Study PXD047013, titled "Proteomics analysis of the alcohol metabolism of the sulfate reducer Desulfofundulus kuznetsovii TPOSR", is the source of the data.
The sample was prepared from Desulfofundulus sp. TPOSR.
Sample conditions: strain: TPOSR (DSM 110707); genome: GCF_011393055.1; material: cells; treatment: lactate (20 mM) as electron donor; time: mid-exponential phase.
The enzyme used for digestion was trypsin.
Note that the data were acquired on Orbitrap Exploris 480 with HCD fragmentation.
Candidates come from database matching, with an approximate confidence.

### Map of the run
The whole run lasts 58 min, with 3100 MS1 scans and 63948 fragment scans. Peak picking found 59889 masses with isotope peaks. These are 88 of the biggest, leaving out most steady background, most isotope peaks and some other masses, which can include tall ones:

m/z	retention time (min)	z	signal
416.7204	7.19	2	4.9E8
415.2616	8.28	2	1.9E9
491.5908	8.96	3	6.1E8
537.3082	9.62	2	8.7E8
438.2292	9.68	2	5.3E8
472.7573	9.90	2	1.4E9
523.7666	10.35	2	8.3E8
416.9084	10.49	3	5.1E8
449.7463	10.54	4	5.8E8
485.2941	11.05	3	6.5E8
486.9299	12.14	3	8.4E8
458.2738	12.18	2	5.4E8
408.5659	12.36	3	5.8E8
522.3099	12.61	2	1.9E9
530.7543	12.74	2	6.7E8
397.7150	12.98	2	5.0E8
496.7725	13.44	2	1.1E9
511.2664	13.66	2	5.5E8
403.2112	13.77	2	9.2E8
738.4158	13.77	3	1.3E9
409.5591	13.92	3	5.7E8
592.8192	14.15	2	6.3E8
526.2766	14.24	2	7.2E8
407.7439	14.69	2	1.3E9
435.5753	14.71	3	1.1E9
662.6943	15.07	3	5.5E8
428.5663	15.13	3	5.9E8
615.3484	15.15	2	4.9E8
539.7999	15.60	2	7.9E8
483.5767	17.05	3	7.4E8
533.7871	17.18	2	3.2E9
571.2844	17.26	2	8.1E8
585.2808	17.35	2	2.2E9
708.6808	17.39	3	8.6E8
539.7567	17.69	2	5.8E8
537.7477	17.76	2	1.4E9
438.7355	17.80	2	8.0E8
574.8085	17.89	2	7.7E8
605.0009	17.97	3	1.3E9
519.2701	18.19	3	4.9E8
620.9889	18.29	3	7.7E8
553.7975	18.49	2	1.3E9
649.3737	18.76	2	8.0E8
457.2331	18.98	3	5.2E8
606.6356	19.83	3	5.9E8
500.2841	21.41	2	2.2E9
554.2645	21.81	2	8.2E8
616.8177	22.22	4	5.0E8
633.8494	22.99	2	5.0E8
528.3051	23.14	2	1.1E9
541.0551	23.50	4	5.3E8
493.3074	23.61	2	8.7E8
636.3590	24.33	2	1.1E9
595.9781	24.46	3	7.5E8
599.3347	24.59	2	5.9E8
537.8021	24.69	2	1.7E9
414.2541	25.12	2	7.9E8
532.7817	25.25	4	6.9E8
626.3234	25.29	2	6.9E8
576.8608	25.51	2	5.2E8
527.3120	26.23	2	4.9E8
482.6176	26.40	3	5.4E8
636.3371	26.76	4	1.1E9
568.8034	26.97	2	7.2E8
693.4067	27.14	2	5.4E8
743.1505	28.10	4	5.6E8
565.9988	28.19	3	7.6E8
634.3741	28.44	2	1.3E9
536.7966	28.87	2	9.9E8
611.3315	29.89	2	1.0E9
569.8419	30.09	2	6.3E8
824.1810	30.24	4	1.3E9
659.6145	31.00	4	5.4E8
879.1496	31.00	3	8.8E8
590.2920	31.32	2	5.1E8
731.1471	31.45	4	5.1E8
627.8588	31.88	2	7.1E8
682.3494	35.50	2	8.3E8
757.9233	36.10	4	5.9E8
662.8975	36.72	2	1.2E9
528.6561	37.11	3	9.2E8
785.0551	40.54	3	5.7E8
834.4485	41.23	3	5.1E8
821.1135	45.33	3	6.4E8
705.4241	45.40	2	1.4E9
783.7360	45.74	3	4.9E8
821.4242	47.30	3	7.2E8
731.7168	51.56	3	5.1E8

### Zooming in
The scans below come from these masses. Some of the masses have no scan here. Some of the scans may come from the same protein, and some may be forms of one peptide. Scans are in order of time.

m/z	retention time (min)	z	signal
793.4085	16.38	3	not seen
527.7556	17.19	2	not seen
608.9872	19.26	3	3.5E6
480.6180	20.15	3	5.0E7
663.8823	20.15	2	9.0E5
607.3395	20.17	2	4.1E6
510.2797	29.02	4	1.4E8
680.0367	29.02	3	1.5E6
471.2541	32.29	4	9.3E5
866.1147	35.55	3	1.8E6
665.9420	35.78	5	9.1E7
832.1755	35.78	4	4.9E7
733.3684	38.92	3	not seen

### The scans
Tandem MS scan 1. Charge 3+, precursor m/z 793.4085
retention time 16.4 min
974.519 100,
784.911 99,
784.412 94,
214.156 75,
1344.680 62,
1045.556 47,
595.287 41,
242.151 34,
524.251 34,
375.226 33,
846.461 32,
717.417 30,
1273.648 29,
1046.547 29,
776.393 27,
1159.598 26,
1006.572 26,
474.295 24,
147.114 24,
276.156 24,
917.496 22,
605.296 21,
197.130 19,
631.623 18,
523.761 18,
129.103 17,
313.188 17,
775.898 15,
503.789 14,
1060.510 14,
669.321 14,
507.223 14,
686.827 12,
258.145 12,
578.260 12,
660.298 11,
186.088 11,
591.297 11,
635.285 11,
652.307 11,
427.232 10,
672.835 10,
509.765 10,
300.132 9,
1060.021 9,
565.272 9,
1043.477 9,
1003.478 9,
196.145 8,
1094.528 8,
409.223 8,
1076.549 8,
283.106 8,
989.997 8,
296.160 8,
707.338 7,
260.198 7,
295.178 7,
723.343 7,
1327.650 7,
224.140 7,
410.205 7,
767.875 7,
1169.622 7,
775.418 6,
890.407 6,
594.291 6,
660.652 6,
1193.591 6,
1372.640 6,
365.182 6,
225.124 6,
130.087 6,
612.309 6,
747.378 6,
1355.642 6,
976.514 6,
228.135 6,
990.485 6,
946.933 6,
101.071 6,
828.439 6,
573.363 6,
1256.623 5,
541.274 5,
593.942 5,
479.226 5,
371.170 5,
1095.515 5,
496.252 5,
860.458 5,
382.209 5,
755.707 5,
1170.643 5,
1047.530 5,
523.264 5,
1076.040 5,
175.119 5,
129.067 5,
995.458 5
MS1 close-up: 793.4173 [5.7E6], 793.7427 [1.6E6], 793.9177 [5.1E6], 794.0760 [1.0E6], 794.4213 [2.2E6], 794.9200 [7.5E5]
Peak assignments: 147.114 -> y(1) +K, 260.198 -> y(2) +I, 1006.572 -> y(9), 503.789 -> y(9)^2+, 1169.622 -> y(10) +Y, 989.997 -> y(16)^2+, 1076.040 -> y(18)^2+ +AT, 228.135 -> b(2) +IN, 652.307 -> b(6), 523.761 -> b(9)^2+ +RTH, 605.296 -> b(10)^2+ +Y, 1372.640 -> b(11) +Y, 686.827 -> b(11)^2+, 946.933 -> b(16)^2+, 1003.478 -> b(17)^2+ +L, 1060.021 -> b(18)^2+ +L, 129.103 -> y(1)-H2O, 130.087 -> y(1)-NH3, 382.209 -> b(4)-H2O, 635.285 -> b(6)-NH3, 1076.549 -> y(18)^2+ iso1
ID: INATHDRTHYYPGHDNLLIK
Confidence: fairly high
Alternatives: none close
Source protein: NADPH-dependent 2,4-dienoyl-CoA reductase, sulfur reductase (SAMN02745219_01747, A0A1M6GIJ0, Desulfofundulus thermosubterraneus)

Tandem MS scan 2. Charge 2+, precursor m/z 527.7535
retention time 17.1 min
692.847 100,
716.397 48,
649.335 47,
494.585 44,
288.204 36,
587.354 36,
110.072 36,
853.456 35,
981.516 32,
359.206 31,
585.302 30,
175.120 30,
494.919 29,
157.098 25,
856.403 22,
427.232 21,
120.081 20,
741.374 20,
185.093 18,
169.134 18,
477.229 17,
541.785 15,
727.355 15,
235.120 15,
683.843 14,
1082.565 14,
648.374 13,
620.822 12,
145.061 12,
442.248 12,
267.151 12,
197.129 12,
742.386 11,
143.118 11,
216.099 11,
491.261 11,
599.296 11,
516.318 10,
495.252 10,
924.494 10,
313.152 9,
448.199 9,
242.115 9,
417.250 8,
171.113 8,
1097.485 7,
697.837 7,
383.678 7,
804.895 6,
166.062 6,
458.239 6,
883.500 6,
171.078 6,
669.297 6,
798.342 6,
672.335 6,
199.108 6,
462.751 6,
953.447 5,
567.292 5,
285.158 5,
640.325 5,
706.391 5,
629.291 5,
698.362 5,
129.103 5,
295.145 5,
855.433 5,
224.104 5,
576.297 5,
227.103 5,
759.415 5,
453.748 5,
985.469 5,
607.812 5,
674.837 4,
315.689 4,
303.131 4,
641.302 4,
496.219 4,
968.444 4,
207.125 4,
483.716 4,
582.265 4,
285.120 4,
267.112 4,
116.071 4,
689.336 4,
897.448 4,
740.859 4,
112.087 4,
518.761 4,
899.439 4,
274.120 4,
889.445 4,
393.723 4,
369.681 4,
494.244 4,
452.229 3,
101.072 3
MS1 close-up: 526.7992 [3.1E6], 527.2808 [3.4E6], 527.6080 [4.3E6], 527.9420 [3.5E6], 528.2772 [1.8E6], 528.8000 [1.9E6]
Peak assignments: 175.120 -> y(1) +R, 452.229 -> y(3) +NY, 599.296 -> y(4) +F, 727.355 -> y(5) +Q, 856.403 -> y(6) +E, 953.447 -> y(7) +P, 477.229 -> y(7)^2+, 199.108 -> b(2) +TP, 582.265 -> y(4)-NH3, 171.113 -> a(2), 101.072 -> imm Q, 112.087 -> imm R-NH3, 120.081 -> imm F
ID: TPEQFNYR
Confidence: fairly high
Alternatives: none close
Source protein: NADPH-dependent 2,4-dienoyl-CoA reductase, sulfur reductase (SAMN02745219_01747, A0A1M6GIJ0, Desulfofundulus thermosubterraneus)

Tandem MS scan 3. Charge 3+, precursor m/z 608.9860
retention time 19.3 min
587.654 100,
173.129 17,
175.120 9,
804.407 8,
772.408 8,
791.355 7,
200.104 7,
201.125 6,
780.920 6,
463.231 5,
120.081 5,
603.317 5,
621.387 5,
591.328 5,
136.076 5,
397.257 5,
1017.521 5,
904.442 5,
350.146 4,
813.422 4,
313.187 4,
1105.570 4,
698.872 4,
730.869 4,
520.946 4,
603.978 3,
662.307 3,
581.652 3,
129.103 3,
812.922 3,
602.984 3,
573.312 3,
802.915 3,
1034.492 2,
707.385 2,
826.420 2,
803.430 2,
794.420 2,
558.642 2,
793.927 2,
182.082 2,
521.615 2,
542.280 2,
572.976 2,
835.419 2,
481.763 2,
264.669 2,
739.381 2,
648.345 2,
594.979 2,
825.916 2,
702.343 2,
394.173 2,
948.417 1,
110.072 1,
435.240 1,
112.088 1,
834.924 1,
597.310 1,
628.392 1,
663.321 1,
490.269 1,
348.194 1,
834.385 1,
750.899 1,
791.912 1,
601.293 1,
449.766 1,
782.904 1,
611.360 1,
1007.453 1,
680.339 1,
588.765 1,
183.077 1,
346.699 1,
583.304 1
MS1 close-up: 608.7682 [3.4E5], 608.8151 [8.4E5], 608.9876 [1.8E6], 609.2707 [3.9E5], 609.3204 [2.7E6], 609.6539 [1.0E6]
Peak assignments: 175.120 -> y(1) +R, 346.699 -> y(5)^2+, 481.763 -> y(8)^2+ +NGV, 739.381 -> y(12)^2+, 812.922 -> y(13)^2+ +F, 542.280 -> y(13)^3+, 201.125 -> b(2) +SL, 348.194 -> b(3) +F, 1034.492 -> b(9), 825.916 -> b(14)^2+, 264.669 -> y(4)-NH3^2+, 628.392 -> y(5)-CH4SO, 449.766 -> y(8)-CH4SO^2+, 680.339 -> y(11)-NH3^2+, 707.385 -> y(12)-CH4SO^2+, 730.869 -> y(12)-NH3^2+, 780.920 -> y(13)-CH4SO^2+, 804.407 -> y(13)-NH3^2+, 173.129 -> a(2), 587.654 -> precursor-CH4SO^3+, 602.984 -> precursor-H2O^3+, 603.317 -> precursor-NH3^3+, 112.088 -> imm R-NH3, 120.081 -> imm F, 813.422 -> y(13)^2+ iso1, 826.420 -> b(14)^2+ iso1
ID: SLFTERENGVM(+15.99)TLRR
Confidence: fairly high
Alternatives: none close
Source protein: Orotate phosphoribosyltransferase (pyrE, A0A1M6BSU9, Desulfofundulus thermosubterraneus)
Likely interfering peptide: AQLIEGDVTDR (2+, m/z 608.81): 200.104 -> b(2), 313.187 -> b(3), 791.355 -> y(7), 904.442 -> y(8), 1017.521 -> y(9)

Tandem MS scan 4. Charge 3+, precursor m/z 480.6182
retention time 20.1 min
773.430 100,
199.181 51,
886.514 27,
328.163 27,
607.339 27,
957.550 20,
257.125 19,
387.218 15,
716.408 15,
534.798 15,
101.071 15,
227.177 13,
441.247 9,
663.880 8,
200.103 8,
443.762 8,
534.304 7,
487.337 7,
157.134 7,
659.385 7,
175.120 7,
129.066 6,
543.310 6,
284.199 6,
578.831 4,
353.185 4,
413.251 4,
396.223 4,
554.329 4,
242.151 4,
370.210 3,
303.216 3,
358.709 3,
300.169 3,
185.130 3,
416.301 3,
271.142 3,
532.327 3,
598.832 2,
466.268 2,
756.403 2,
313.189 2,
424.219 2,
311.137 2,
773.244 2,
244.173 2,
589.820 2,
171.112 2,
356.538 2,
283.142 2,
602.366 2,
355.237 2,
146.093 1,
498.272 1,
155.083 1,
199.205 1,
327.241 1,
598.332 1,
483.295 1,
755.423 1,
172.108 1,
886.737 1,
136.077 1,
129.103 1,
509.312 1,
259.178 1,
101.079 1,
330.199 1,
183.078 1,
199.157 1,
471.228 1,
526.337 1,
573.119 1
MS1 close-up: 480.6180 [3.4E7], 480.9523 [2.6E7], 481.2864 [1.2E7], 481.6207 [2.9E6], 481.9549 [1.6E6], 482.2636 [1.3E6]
Peak assignments: 175.120 -> y(1) +R, 303.216 -> y(2) +K, 416.301 -> y(3) +I, 487.337 -> y(4) +A, 244.173 -> y(4)^2+, 602.366 -> y(5) +D, 659.385 -> y(6) +G, 330.199 -> y(6)^2+, 716.408 -> y(7) +G, 358.709 -> y(7)^2+, 773.430 -> y(8) +G, 387.218 -> y(8)^2+, 886.514 -> y(9) +I, 443.762 -> y(9)^2+, 957.550 -> y(10) +A, 543.310 -> y(11)^2+ +Q, 578.831 -> y(12)^2+ +A, 607.339 -> y(13)^2+ +G, 663.880 -> y(14)^2+ +L, 227.177 -> b(2) +LL, 284.199 -> b(3) +G, 355.237 -> b(4) +A, 483.295 -> b(5) +Q, 554.329 -> b(6) +A, 755.423 -> y(8)-H2O, 756.403 -> y(8)-NH3, 534.304 -> y(11)-H2O^2+, 534.798 -> y(11)-NH3^2+, 598.332 -> y(13)-H2O^2+, 598.832 -> y(13)-NH3^2+, 466.268 -> b(5)-NH3, 199.181 -> a(2), 327.241 -> a(4), 526.337 -> a(6), 129.066 -> internal GA, 157.134 -> internal AI-CO, 171.112 -> internal LG, 172.108 -> internal AQ-CO, 185.130 -> internal AI, 200.103 -> internal AQ, 242.151 -> internal LGA, 257.125 -> internal GAQ, 271.142 -> internal AQA, 313.189 -> internal QAI, 328.163 -> internal GAQA, 370.210 -> internal LGAQ, 101.071 -> imm Q
ID: LLGAQAIGGGDAIKR
Confidence: high
Alternatives: none close
Source protein: NADPH-dependent 2,4-dienoyl-CoA reductase, sulfur reductase (SAMN02745219_01747, A0A1M6GIJ0, Desulfofundulus thermosubterraneus)

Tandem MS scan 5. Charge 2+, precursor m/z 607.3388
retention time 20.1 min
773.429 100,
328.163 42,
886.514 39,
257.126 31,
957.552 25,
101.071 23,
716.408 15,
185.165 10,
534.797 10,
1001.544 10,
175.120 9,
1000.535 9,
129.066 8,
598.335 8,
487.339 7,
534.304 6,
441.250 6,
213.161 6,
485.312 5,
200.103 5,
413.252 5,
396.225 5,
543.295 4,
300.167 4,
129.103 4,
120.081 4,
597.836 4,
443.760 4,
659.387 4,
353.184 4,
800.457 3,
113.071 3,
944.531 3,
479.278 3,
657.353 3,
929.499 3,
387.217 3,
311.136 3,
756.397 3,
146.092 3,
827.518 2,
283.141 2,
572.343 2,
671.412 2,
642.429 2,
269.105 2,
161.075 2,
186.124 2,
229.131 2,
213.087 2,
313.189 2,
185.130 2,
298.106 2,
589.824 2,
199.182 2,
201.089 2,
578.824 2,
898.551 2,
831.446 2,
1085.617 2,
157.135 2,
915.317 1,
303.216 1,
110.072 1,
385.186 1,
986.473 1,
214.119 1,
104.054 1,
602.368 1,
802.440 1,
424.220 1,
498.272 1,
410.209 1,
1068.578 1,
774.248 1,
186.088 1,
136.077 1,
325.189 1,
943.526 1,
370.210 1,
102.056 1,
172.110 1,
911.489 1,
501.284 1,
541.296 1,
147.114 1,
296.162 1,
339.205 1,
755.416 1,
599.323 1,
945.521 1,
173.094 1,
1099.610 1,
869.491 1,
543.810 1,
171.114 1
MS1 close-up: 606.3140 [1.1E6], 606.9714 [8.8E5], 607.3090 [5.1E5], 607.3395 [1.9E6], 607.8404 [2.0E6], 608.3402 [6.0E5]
Against scan 4, the neutral mass is about 226.17 Da lighter. The two peak together, so the shorter may have broken off the longer in the ion source. Shared peaks include that scan's y(6), y(7), y(8), y(8)^2+, y(9), y(9)^2+, y(10) and y(12)^2+. Shifted by that mass: that scan's b(4) to 129.066 (b(2) here), b(5) to 257.126 (b(3) here), b(6) to 328.163 (b(4) here).
Peak assignments: 175.120 -> y(1) +R, 303.216 -> y(2) +K, 487.339 -> y(4) +AI, 602.368 -> y(5) +D, 659.387 -> y(6) +G, 716.408 -> y(7) +G, 773.429 -> y(8) +G, 387.217 -> y(8)^2+, 886.514 -> y(9) +I, 443.760 -> y(9)^2+, 957.552 -> y(10) +A, 479.278 -> y(10)^2+, 1085.617 -> y(11) +Q, 578.824 -> y(12)^2+ +A, 129.066 -> b(2) +GA, 257.126 -> b(3) +Q, 328.163 -> b(4) +A, 441.250 -> b(5) +I, 498.272 -> b(6) +G, 755.416 -> y(8)-H2O, 756.397 -> y(8)-NH3, 869.491 -> y(9)-NH3, 1068.578 -> y(11)-NH3, 534.304 -> y(11)-H2O^2+, 534.797 -> y(11)-NH3^2+, 311.136 -> b(4)-NH3, 424.220 -> b(5)-NH3, 101.071 -> a(2), 229.131 -> a(3), 300.167 -> a(4), 413.252 -> a(5), 598.335 -> precursor-H2O^2+, 157.135 -> internal AI-CO, 171.114 -> internal IG, 172.110 -> internal AQ-CO, 185.130 -> internal AI, 200.103 -> internal AQ, 313.189 -> internal QAI, 370.210 -> internal QAIG
ID: GAQAIGGGDAIKR
Confidence: high
Alternatives: none close
Source protein: NADPH-dependent 2,4-dienoyl-CoA reductase, sulfur reductase (SAMN02745219_01747, A0A1M6GIJ0, Desulfofundulus thermosubterraneus)

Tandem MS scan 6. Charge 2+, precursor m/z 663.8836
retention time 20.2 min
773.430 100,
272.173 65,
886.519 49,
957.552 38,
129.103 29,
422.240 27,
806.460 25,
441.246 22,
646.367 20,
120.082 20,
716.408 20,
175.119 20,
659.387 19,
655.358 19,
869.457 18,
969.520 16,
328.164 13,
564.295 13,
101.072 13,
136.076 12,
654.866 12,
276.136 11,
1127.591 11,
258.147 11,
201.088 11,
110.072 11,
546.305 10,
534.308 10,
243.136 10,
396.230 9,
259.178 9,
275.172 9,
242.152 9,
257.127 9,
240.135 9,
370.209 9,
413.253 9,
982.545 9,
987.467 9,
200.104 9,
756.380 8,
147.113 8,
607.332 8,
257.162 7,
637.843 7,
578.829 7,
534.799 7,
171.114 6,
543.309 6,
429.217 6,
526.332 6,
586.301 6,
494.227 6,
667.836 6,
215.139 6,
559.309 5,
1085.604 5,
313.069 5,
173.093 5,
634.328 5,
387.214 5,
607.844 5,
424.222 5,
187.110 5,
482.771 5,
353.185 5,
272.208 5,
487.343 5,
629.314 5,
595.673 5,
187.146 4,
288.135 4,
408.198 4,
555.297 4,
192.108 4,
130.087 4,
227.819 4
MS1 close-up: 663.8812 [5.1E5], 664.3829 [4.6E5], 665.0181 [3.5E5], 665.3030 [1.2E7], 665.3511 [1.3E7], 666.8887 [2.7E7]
Relative to scan 4, the neutral mass is about 113.08 Da lighter. The two peak together, so the shorter may have broken off the longer in the ion source. The peaks in common include scan 4's y(7), y(8), y(8)^2+, y(9), y(10), y(11)^2+, y(12)^2+ and y(13)^2+. Shifted by that mass: scan 4's b(3) to 171.114 (b(2) here), b(4) to 242.152 (b(3) here), b(5) to 370.209 (b(4) here), b(6) to 441.246 (b(5) here).
Peak assignments: 175.119 -> y(1) +R, 487.343 -> y(4) +AIK, 659.387 -> y(6) +GD, 716.408 -> y(7) +G, 773.430 -> y(8) +G, 387.214 -> y(8)^2+, 886.519 -> y(9) +I, 957.552 -> y(10) +A, 1085.604 -> y(11) +Q, 543.309 -> y(11)^2+, 578.829 -> y(12)^2+ +A, 607.332 -> y(13)^2+ +G, 171.114 -> b(2) +LG, 242.152 -> b(3) +A, 370.209 -> b(4) +Q, 441.246 -> b(5) +A, 534.308 -> y(11)-H2O^2+, 534.799 -> y(11)-NH3^2+, 353.185 -> b(4)-NH3, 424.222 -> b(5)-NH3, 413.253 -> a(5), 654.866 -> precursor-H2O^2+, 655.358 -> precursor-NH3^2+, 200.104 -> internal AQ, 257.127 -> internal GAQ, 328.164 -> internal GAQA, 101.072 -> imm Q
ID: LGAQAIGGGDAIKR
Confidence: high
Alternatives: none close
Source protein: NADPH-dependent 2,4-dienoyl-CoA reductase, sulfur reductase (SAMN02745219_01747, A0A1M6GIJ0, Desulfofundulus thermosubterraneus)

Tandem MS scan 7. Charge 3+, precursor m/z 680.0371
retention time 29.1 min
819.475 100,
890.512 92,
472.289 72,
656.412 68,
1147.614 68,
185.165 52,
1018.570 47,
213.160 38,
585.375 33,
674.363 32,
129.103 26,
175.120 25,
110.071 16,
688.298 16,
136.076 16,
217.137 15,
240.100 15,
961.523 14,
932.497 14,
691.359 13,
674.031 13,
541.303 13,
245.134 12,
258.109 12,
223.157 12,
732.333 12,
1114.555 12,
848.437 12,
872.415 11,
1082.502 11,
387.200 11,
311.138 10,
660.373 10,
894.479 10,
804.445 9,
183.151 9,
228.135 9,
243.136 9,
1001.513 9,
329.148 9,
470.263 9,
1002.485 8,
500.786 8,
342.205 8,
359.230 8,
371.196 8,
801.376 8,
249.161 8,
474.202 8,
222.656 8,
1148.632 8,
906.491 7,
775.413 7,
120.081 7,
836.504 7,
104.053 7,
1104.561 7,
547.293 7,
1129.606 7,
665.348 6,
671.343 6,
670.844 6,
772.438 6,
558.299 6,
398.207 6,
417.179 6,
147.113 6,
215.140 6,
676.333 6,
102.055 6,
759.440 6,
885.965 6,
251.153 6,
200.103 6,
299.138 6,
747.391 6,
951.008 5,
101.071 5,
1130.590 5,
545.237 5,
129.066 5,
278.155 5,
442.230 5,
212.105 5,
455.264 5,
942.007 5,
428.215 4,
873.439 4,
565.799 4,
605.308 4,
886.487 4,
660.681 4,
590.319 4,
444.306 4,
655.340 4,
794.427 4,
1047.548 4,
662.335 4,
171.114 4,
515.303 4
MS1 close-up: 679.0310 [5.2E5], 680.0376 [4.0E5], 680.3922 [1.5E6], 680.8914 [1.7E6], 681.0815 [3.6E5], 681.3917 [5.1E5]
Peak assignments: 175.120 -> y(1) +R, 444.306 -> y(3) +LR, 222.656 -> y(3)^2+, 772.438 -> y(13)^2+, 894.479 -> y(15)^2+ +ED, 951.008 -> y(16)^2+ +I, 251.153 -> b(2) +HI, 655.340 -> b(11)^2+, 932.497 -> b(16)^2+, 885.965 -> y(15)-NH3^2+, 942.007 -> y(16)-H2O^2+, 223.157 -> a(2), 674.031 -> precursor-H2O^3+, 674.363 -> precursor-NH3^3+, 102.055 -> imm E, 104.053 -> imm M, 110.071 -> imm H
ID: HIEDDRVMLVTLGDLRR
Confidence: fairly high
Alternatives: none close
Source protein: NADPH-dependent 2,4-dienoyl-CoA reductase, sulfur reductase (SAMN02745219_01747, A0A1M6GIJ0, Desulfofundulus thermosubterraneus)

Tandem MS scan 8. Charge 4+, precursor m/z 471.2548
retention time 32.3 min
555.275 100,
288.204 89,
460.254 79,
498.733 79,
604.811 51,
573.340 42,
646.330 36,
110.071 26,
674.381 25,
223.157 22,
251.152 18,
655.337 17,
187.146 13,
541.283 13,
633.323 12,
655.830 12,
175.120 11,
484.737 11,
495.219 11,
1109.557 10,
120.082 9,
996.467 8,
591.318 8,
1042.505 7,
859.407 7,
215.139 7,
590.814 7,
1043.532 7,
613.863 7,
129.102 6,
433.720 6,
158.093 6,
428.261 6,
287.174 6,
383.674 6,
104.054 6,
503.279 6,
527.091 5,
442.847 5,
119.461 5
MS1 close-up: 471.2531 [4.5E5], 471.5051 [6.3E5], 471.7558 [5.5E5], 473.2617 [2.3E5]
Compared with scan 7, the neutral mass is about 156.10 Da lighter. The peaks in common include scan 7's b(2), b(11)^2+ and y(1). Shifted by that mass: that scan's y(3) to 288.204 (y(2) here).
Peak assignments: 175.120 -> y(1) +R, 288.204 -> y(2) +L, 460.254 -> y(4) +GD, 573.340 -> y(5) +L, 287.174 -> y(5)^2+, 674.381 -> y(6) +T, 251.152 -> b(2) +HI, 495.219 -> b(4) +ED, 383.674 -> b(6)^2+ +DR, 996.467 -> b(8) +VM, 498.733 -> b(8)^2+, 1109.557 -> b(9) +L, 555.275 -> b(9)^2+, 604.811 -> b(10)^2+ +V, 655.337 -> b(11)^2+ +T, 158.093 -> y(1)-NH3, 646.330 -> b(11)-H2O^2+, 223.157 -> a(2), 187.146 -> internal TL-CO, 215.139 -> internal TL, 104.054 -> imm M, 110.071 -> imm H
ID: HIEDDRVMLVTLGDLR
Confidence: high
Alternatives: none close
Source protein: NADPH-dependent 2,4-dienoyl-CoA reductase, sulfur reductase (SAMN02745219_01747, A0A1M6GIJ0, Desulfofundulus thermosubterraneus)

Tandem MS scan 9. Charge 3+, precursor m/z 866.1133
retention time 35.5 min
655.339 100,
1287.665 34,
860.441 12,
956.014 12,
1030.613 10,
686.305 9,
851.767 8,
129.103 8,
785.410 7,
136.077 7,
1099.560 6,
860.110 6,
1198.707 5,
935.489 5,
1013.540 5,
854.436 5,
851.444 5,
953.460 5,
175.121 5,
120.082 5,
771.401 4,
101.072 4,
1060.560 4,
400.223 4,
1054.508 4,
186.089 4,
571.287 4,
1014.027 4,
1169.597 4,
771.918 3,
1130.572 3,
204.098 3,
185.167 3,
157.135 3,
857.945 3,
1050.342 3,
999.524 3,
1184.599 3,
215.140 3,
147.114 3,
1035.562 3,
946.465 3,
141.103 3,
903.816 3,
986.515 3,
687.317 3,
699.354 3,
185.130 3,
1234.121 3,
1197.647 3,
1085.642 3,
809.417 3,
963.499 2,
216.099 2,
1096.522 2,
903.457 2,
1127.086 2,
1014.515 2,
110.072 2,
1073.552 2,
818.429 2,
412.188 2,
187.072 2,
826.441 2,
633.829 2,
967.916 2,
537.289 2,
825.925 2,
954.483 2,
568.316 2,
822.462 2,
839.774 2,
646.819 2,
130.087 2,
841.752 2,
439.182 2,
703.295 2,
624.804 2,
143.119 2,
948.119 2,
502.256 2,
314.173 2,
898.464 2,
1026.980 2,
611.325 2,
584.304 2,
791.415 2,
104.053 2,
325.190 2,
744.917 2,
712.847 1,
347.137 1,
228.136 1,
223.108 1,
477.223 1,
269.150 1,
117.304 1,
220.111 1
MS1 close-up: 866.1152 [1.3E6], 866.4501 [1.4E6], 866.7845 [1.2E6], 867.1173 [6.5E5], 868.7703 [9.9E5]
Peak assignments: 175.121 -> y(1) +R, 953.460 -> y(7), 477.223 -> y(7)^2+, 1054.508 -> y(8) +T, 655.339 -> y(10)^2+ +VR, 712.847 -> y(11)^2+ +D, 825.925 -> y(13)^2+ +LL, 956.014 -> y(15)^2+ +FI, 1013.540 -> y(16)^2+ +D, 1099.560 -> y(18)^2+ +GD, 571.287 -> b(5), 686.305 -> b(6) +D, 946.465 -> b(8) +FI, 1287.665 -> b(11) +LLD, 771.918 -> b(13)^2+ +VR, 935.489 -> b(16)^2+ +TPE, 999.524 -> b(17)^2+ +Q, 646.819 -> y(10)-NH3^2+, 215.140 -> a(2), 860.110 -> precursor-H2O^3+, 860.441 -> precursor-NH3^3+, 101.072 -> imm Q, 120.082 -> imm F, 136.077 -> imm Y
ID: LD(+14.02)RGDDFILLDVRTPEQFNYR
Confidence: low
Alternatives: LDR(+14.02)GDDFILLDVRTPEQFNYR [very low]; LDRGD(+14.02)DFILLDVRTPEQFNYR [very low]
Source protein: NADPH-dependent 2,4-dienoyl-CoA reductase, sulfur reductase (SAMN02745219_01747, A0A1M6GIJ0, Desulfofundulus thermosubterraneus)

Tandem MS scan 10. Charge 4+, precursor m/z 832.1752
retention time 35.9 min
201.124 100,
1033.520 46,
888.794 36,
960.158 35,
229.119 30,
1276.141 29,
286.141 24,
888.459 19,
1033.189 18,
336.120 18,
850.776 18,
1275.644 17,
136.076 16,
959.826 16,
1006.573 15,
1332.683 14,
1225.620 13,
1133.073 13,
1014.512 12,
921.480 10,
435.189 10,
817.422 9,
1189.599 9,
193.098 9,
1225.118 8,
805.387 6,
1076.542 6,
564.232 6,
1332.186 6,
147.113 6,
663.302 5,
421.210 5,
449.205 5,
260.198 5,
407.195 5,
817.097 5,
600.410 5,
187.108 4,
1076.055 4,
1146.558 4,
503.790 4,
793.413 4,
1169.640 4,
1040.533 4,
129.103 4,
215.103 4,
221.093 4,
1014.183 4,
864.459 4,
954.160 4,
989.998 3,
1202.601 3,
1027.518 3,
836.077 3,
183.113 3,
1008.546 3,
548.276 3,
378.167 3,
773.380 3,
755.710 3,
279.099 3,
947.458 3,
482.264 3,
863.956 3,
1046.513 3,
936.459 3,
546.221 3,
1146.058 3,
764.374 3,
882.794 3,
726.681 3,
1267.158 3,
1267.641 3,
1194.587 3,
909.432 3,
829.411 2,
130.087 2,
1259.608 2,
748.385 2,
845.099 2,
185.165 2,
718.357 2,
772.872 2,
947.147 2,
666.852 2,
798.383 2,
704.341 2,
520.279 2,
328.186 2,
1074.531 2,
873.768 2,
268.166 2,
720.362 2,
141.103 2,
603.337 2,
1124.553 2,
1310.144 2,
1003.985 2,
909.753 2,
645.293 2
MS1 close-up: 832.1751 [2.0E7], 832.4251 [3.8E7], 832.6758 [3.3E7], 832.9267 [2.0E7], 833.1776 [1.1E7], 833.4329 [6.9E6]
Against scan 1, the neutral mass is about 947.47 Da heavier. Shared peaks include scan 1's y(1), y(2), y(9), y(9)^2+, y(10), y(16)^2+ and y(18)^2+.
Peak assignments: 147.113 -> y(1) +K, 260.198 -> y(2) +I, 600.410 -> y(5) +NLL, 1006.573 -> y(9), 503.790 -> y(9)^2+, 1169.640 -> y(10) +Y, 1332.683 -> y(11) +Y, 666.852 -> y(11)^2+, 863.956 -> y(14)^2+ +RTH, 921.480 -> y(15)^2+ +D, 989.998 -> y(16)^2+ +H, 1040.533 -> y(17)^2+ +T, 1076.055 -> y(18)^2+ +A, 1133.073 -> y(19)^2+ +N, 755.710 -> y(19)^3+, 1189.599 -> y(20)^2+ +I, 793.413 -> y(20)^3+, 1225.118 -> y(21)^2+ +A, 817.097 -> y(21)^3+, 1275.644 -> y(22)^2+ +T, 850.776 -> y(22)^3+, 1332.186 -> y(23)^2+ +I, 888.459 -> y(23)^3+, 959.826 -> y(25)^3+ +DV, 1014.183 -> y(26)^3+ +Y, 1033.189 -> y(27)^3+ +G, 229.119 -> b(2) +DL, 286.141 -> b(3) +G, 449.205 -> b(4) +Y, 564.232 -> b(5) +D, 663.302 -> b(6) +V, 909.432 -> b(24)^3+, 129.103 -> y(1)-H2O, 130.087 -> y(1)-NH3, 1124.553 -> y(19)-NH3^2+, 1267.158 -> y(22)-NH3^2+, 546.221 -> b(5)-H2O, 645.293 -> b(6)-H2O, 201.124 -> a(2), 421.210 -> a(4), 187.108 -> internal DV-CO, 193.098 -> internal GY-CO, 215.103 -> internal DV, 221.093 -> internal GY, 279.099 -> internal YD, 328.186 -> internal DVI, 336.120 -> internal GYD, 378.167 -> internal YDV, 435.189 -> internal GYDV, 136.076 -> imm Y, 864.459 -> y(14)^2+ iso1, 888.794 -> y(23)^3+ iso1, 960.158 -> y(25)^3+ iso1, 1014.512 -> y(26)^3+ iso1, 1033.520 -> y(27)^3+ iso1, 1225.620 -> y(21)^2+ iso1, 1276.141 -> y(22)^2+ iso1
ID: DLGYDVITAINATHDRTHYYPGHDNLLIK
Confidence: high
Alternatives: none close
Source protein: NADPH-dependent 2,4-dienoyl-CoA reductase, sulfur reductase (SAMN02745219_01747, A0A1M6GIJ0, Desulfofundulus thermosubterraneus)

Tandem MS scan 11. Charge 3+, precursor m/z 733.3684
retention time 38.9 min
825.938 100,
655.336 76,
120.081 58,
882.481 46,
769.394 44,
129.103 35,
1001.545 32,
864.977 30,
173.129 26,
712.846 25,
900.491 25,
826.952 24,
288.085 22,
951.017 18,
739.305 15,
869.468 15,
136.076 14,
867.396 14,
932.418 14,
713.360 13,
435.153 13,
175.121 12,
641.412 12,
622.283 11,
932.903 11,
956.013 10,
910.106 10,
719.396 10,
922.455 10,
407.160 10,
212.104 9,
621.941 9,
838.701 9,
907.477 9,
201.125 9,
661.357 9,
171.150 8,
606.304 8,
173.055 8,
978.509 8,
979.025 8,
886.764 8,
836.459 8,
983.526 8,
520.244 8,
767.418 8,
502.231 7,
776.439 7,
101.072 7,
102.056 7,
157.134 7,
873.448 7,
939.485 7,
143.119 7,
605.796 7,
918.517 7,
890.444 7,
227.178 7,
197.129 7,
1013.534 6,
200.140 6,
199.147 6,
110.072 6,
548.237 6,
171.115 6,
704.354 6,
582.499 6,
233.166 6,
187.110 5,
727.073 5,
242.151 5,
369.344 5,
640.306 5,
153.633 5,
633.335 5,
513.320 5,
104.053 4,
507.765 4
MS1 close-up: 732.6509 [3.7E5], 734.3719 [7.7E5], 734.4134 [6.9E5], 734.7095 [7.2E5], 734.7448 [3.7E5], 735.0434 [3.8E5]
Peak assignments: 175.121 -> y(1) +R, 605.796 -> y(9)^2+, 655.336 -> y(10)^2+ +V, 712.846 -> y(11)^2+ +D, 769.394 -> y(12)^2+ +L, 825.938 -> y(13)^2+ +L, 882.481 -> y(14)^2+ +I, 956.013 -> y(15)^2+ +F, 1013.534 -> y(16)^2+ +D, 173.055 -> b(2) +GD, 288.085 -> b(3) +D, 435.153 -> b(4) +F, 548.237 -> b(5) +I, 922.455 -> b(16)-NH3^2+, 407.160 -> a(4), 520.244 -> a(5), 227.178 -> internal IL, 502.231 -> internal PEQF, 101.072 -> imm Q, 102.056 -> imm E, 120.081 -> imm F, 136.076 -> imm Y
ID: GDDFILLDVRTPEQFNYR
Confidence: high
Alternatives: none close
Source protein: NADPH-dependent 2,4-dienoyl-CoA reductase, sulfur reductase (SAMN02745219_01747, A0A1M6GIJ0, Desulfofundulus thermosubterraneus)

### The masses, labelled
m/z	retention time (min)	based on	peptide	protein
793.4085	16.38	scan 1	INATHDRTHYYPGHDNLLIK	NADPH-dependent 2,4-dienoyl-CoA reductase, sulfur reductase (A0A1M6GIJ0)
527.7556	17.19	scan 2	TPEQFNYR	NADPH-dependent 2,4-dienoyl-CoA reductase, sulfur reductase (A0A1M6GIJ0)
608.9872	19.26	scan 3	SLFTERENGVM(+15.99)TLRR	pyrE
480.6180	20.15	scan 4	LLGAQAIGGGDAIKR	NADPH-dependent 2,4-dienoyl-CoA reductase, sulfur reductase (A0A1M6GIJ0)
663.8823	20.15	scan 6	LGAQAIGGGDAIKR	NADPH-dependent 2,4-dienoyl-CoA reductase, sulfur reductase (A0A1M6GIJ0)
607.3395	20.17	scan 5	GAQAIGGGDAIKR	NADPH-dependent 2,4-dienoyl-CoA reductase, sulfur reductase (A0A1M6GIJ0)
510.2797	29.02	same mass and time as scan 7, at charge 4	HIEDDRVMLVTLGDLRR	NADPH-dependent 2,4-dienoyl-CoA reductase, sulfur reductase (A0A1M6GIJ0)
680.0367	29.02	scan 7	HIEDDRVMLVTLGDLRR	NADPH-dependent 2,4-dienoyl-CoA reductase, sulfur reductase (A0A1M6GIJ0)
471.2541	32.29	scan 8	HIEDDRVMLVTLGDLR	NADPH-dependent 2,4-dienoyl-CoA reductase, sulfur reductase (A0A1M6GIJ0)
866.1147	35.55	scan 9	LD(+14.02)RGDDFILLDVRTPEQFNYR (site uncertain)	NADPH-dependent 2,4-dienoyl-CoA reductase, sulfur reductase (A0A1M6GIJ0)
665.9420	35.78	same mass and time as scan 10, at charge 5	DLGYDVITAINATHDRTHYYPGHDNLLIK	NADPH-dependent 2,4-dienoyl-CoA reductase, sulfur reductase (A0A1M6GIJ0)
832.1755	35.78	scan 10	DLGYDVITAINATHDRTHYYPGHDNLLIK	NADPH-dependent 2,4-dienoyl-CoA reductase, sulfur reductase (A0A1M6GIJ0)
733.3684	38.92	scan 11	GDDFILLDVRTPEQFNYR	NADPH-dependent 2,4-dienoyl-CoA reductase, sulfur reductase (A0A1M6GIJ0)

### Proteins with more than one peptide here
- Scans 1, 2, 4, 5, 6, 7, 8, 9, 10 and 11: 10 peptides of NADPH-dependent 2,4-dienoyl-CoA reductase, sulfur reductase (SAMN02745219_01747, A0A1M6GIJ0, Desulfofundulus thermosubterraneus). These scans cover residues 357-385, 395-409 and 471-508 of its 559 residues.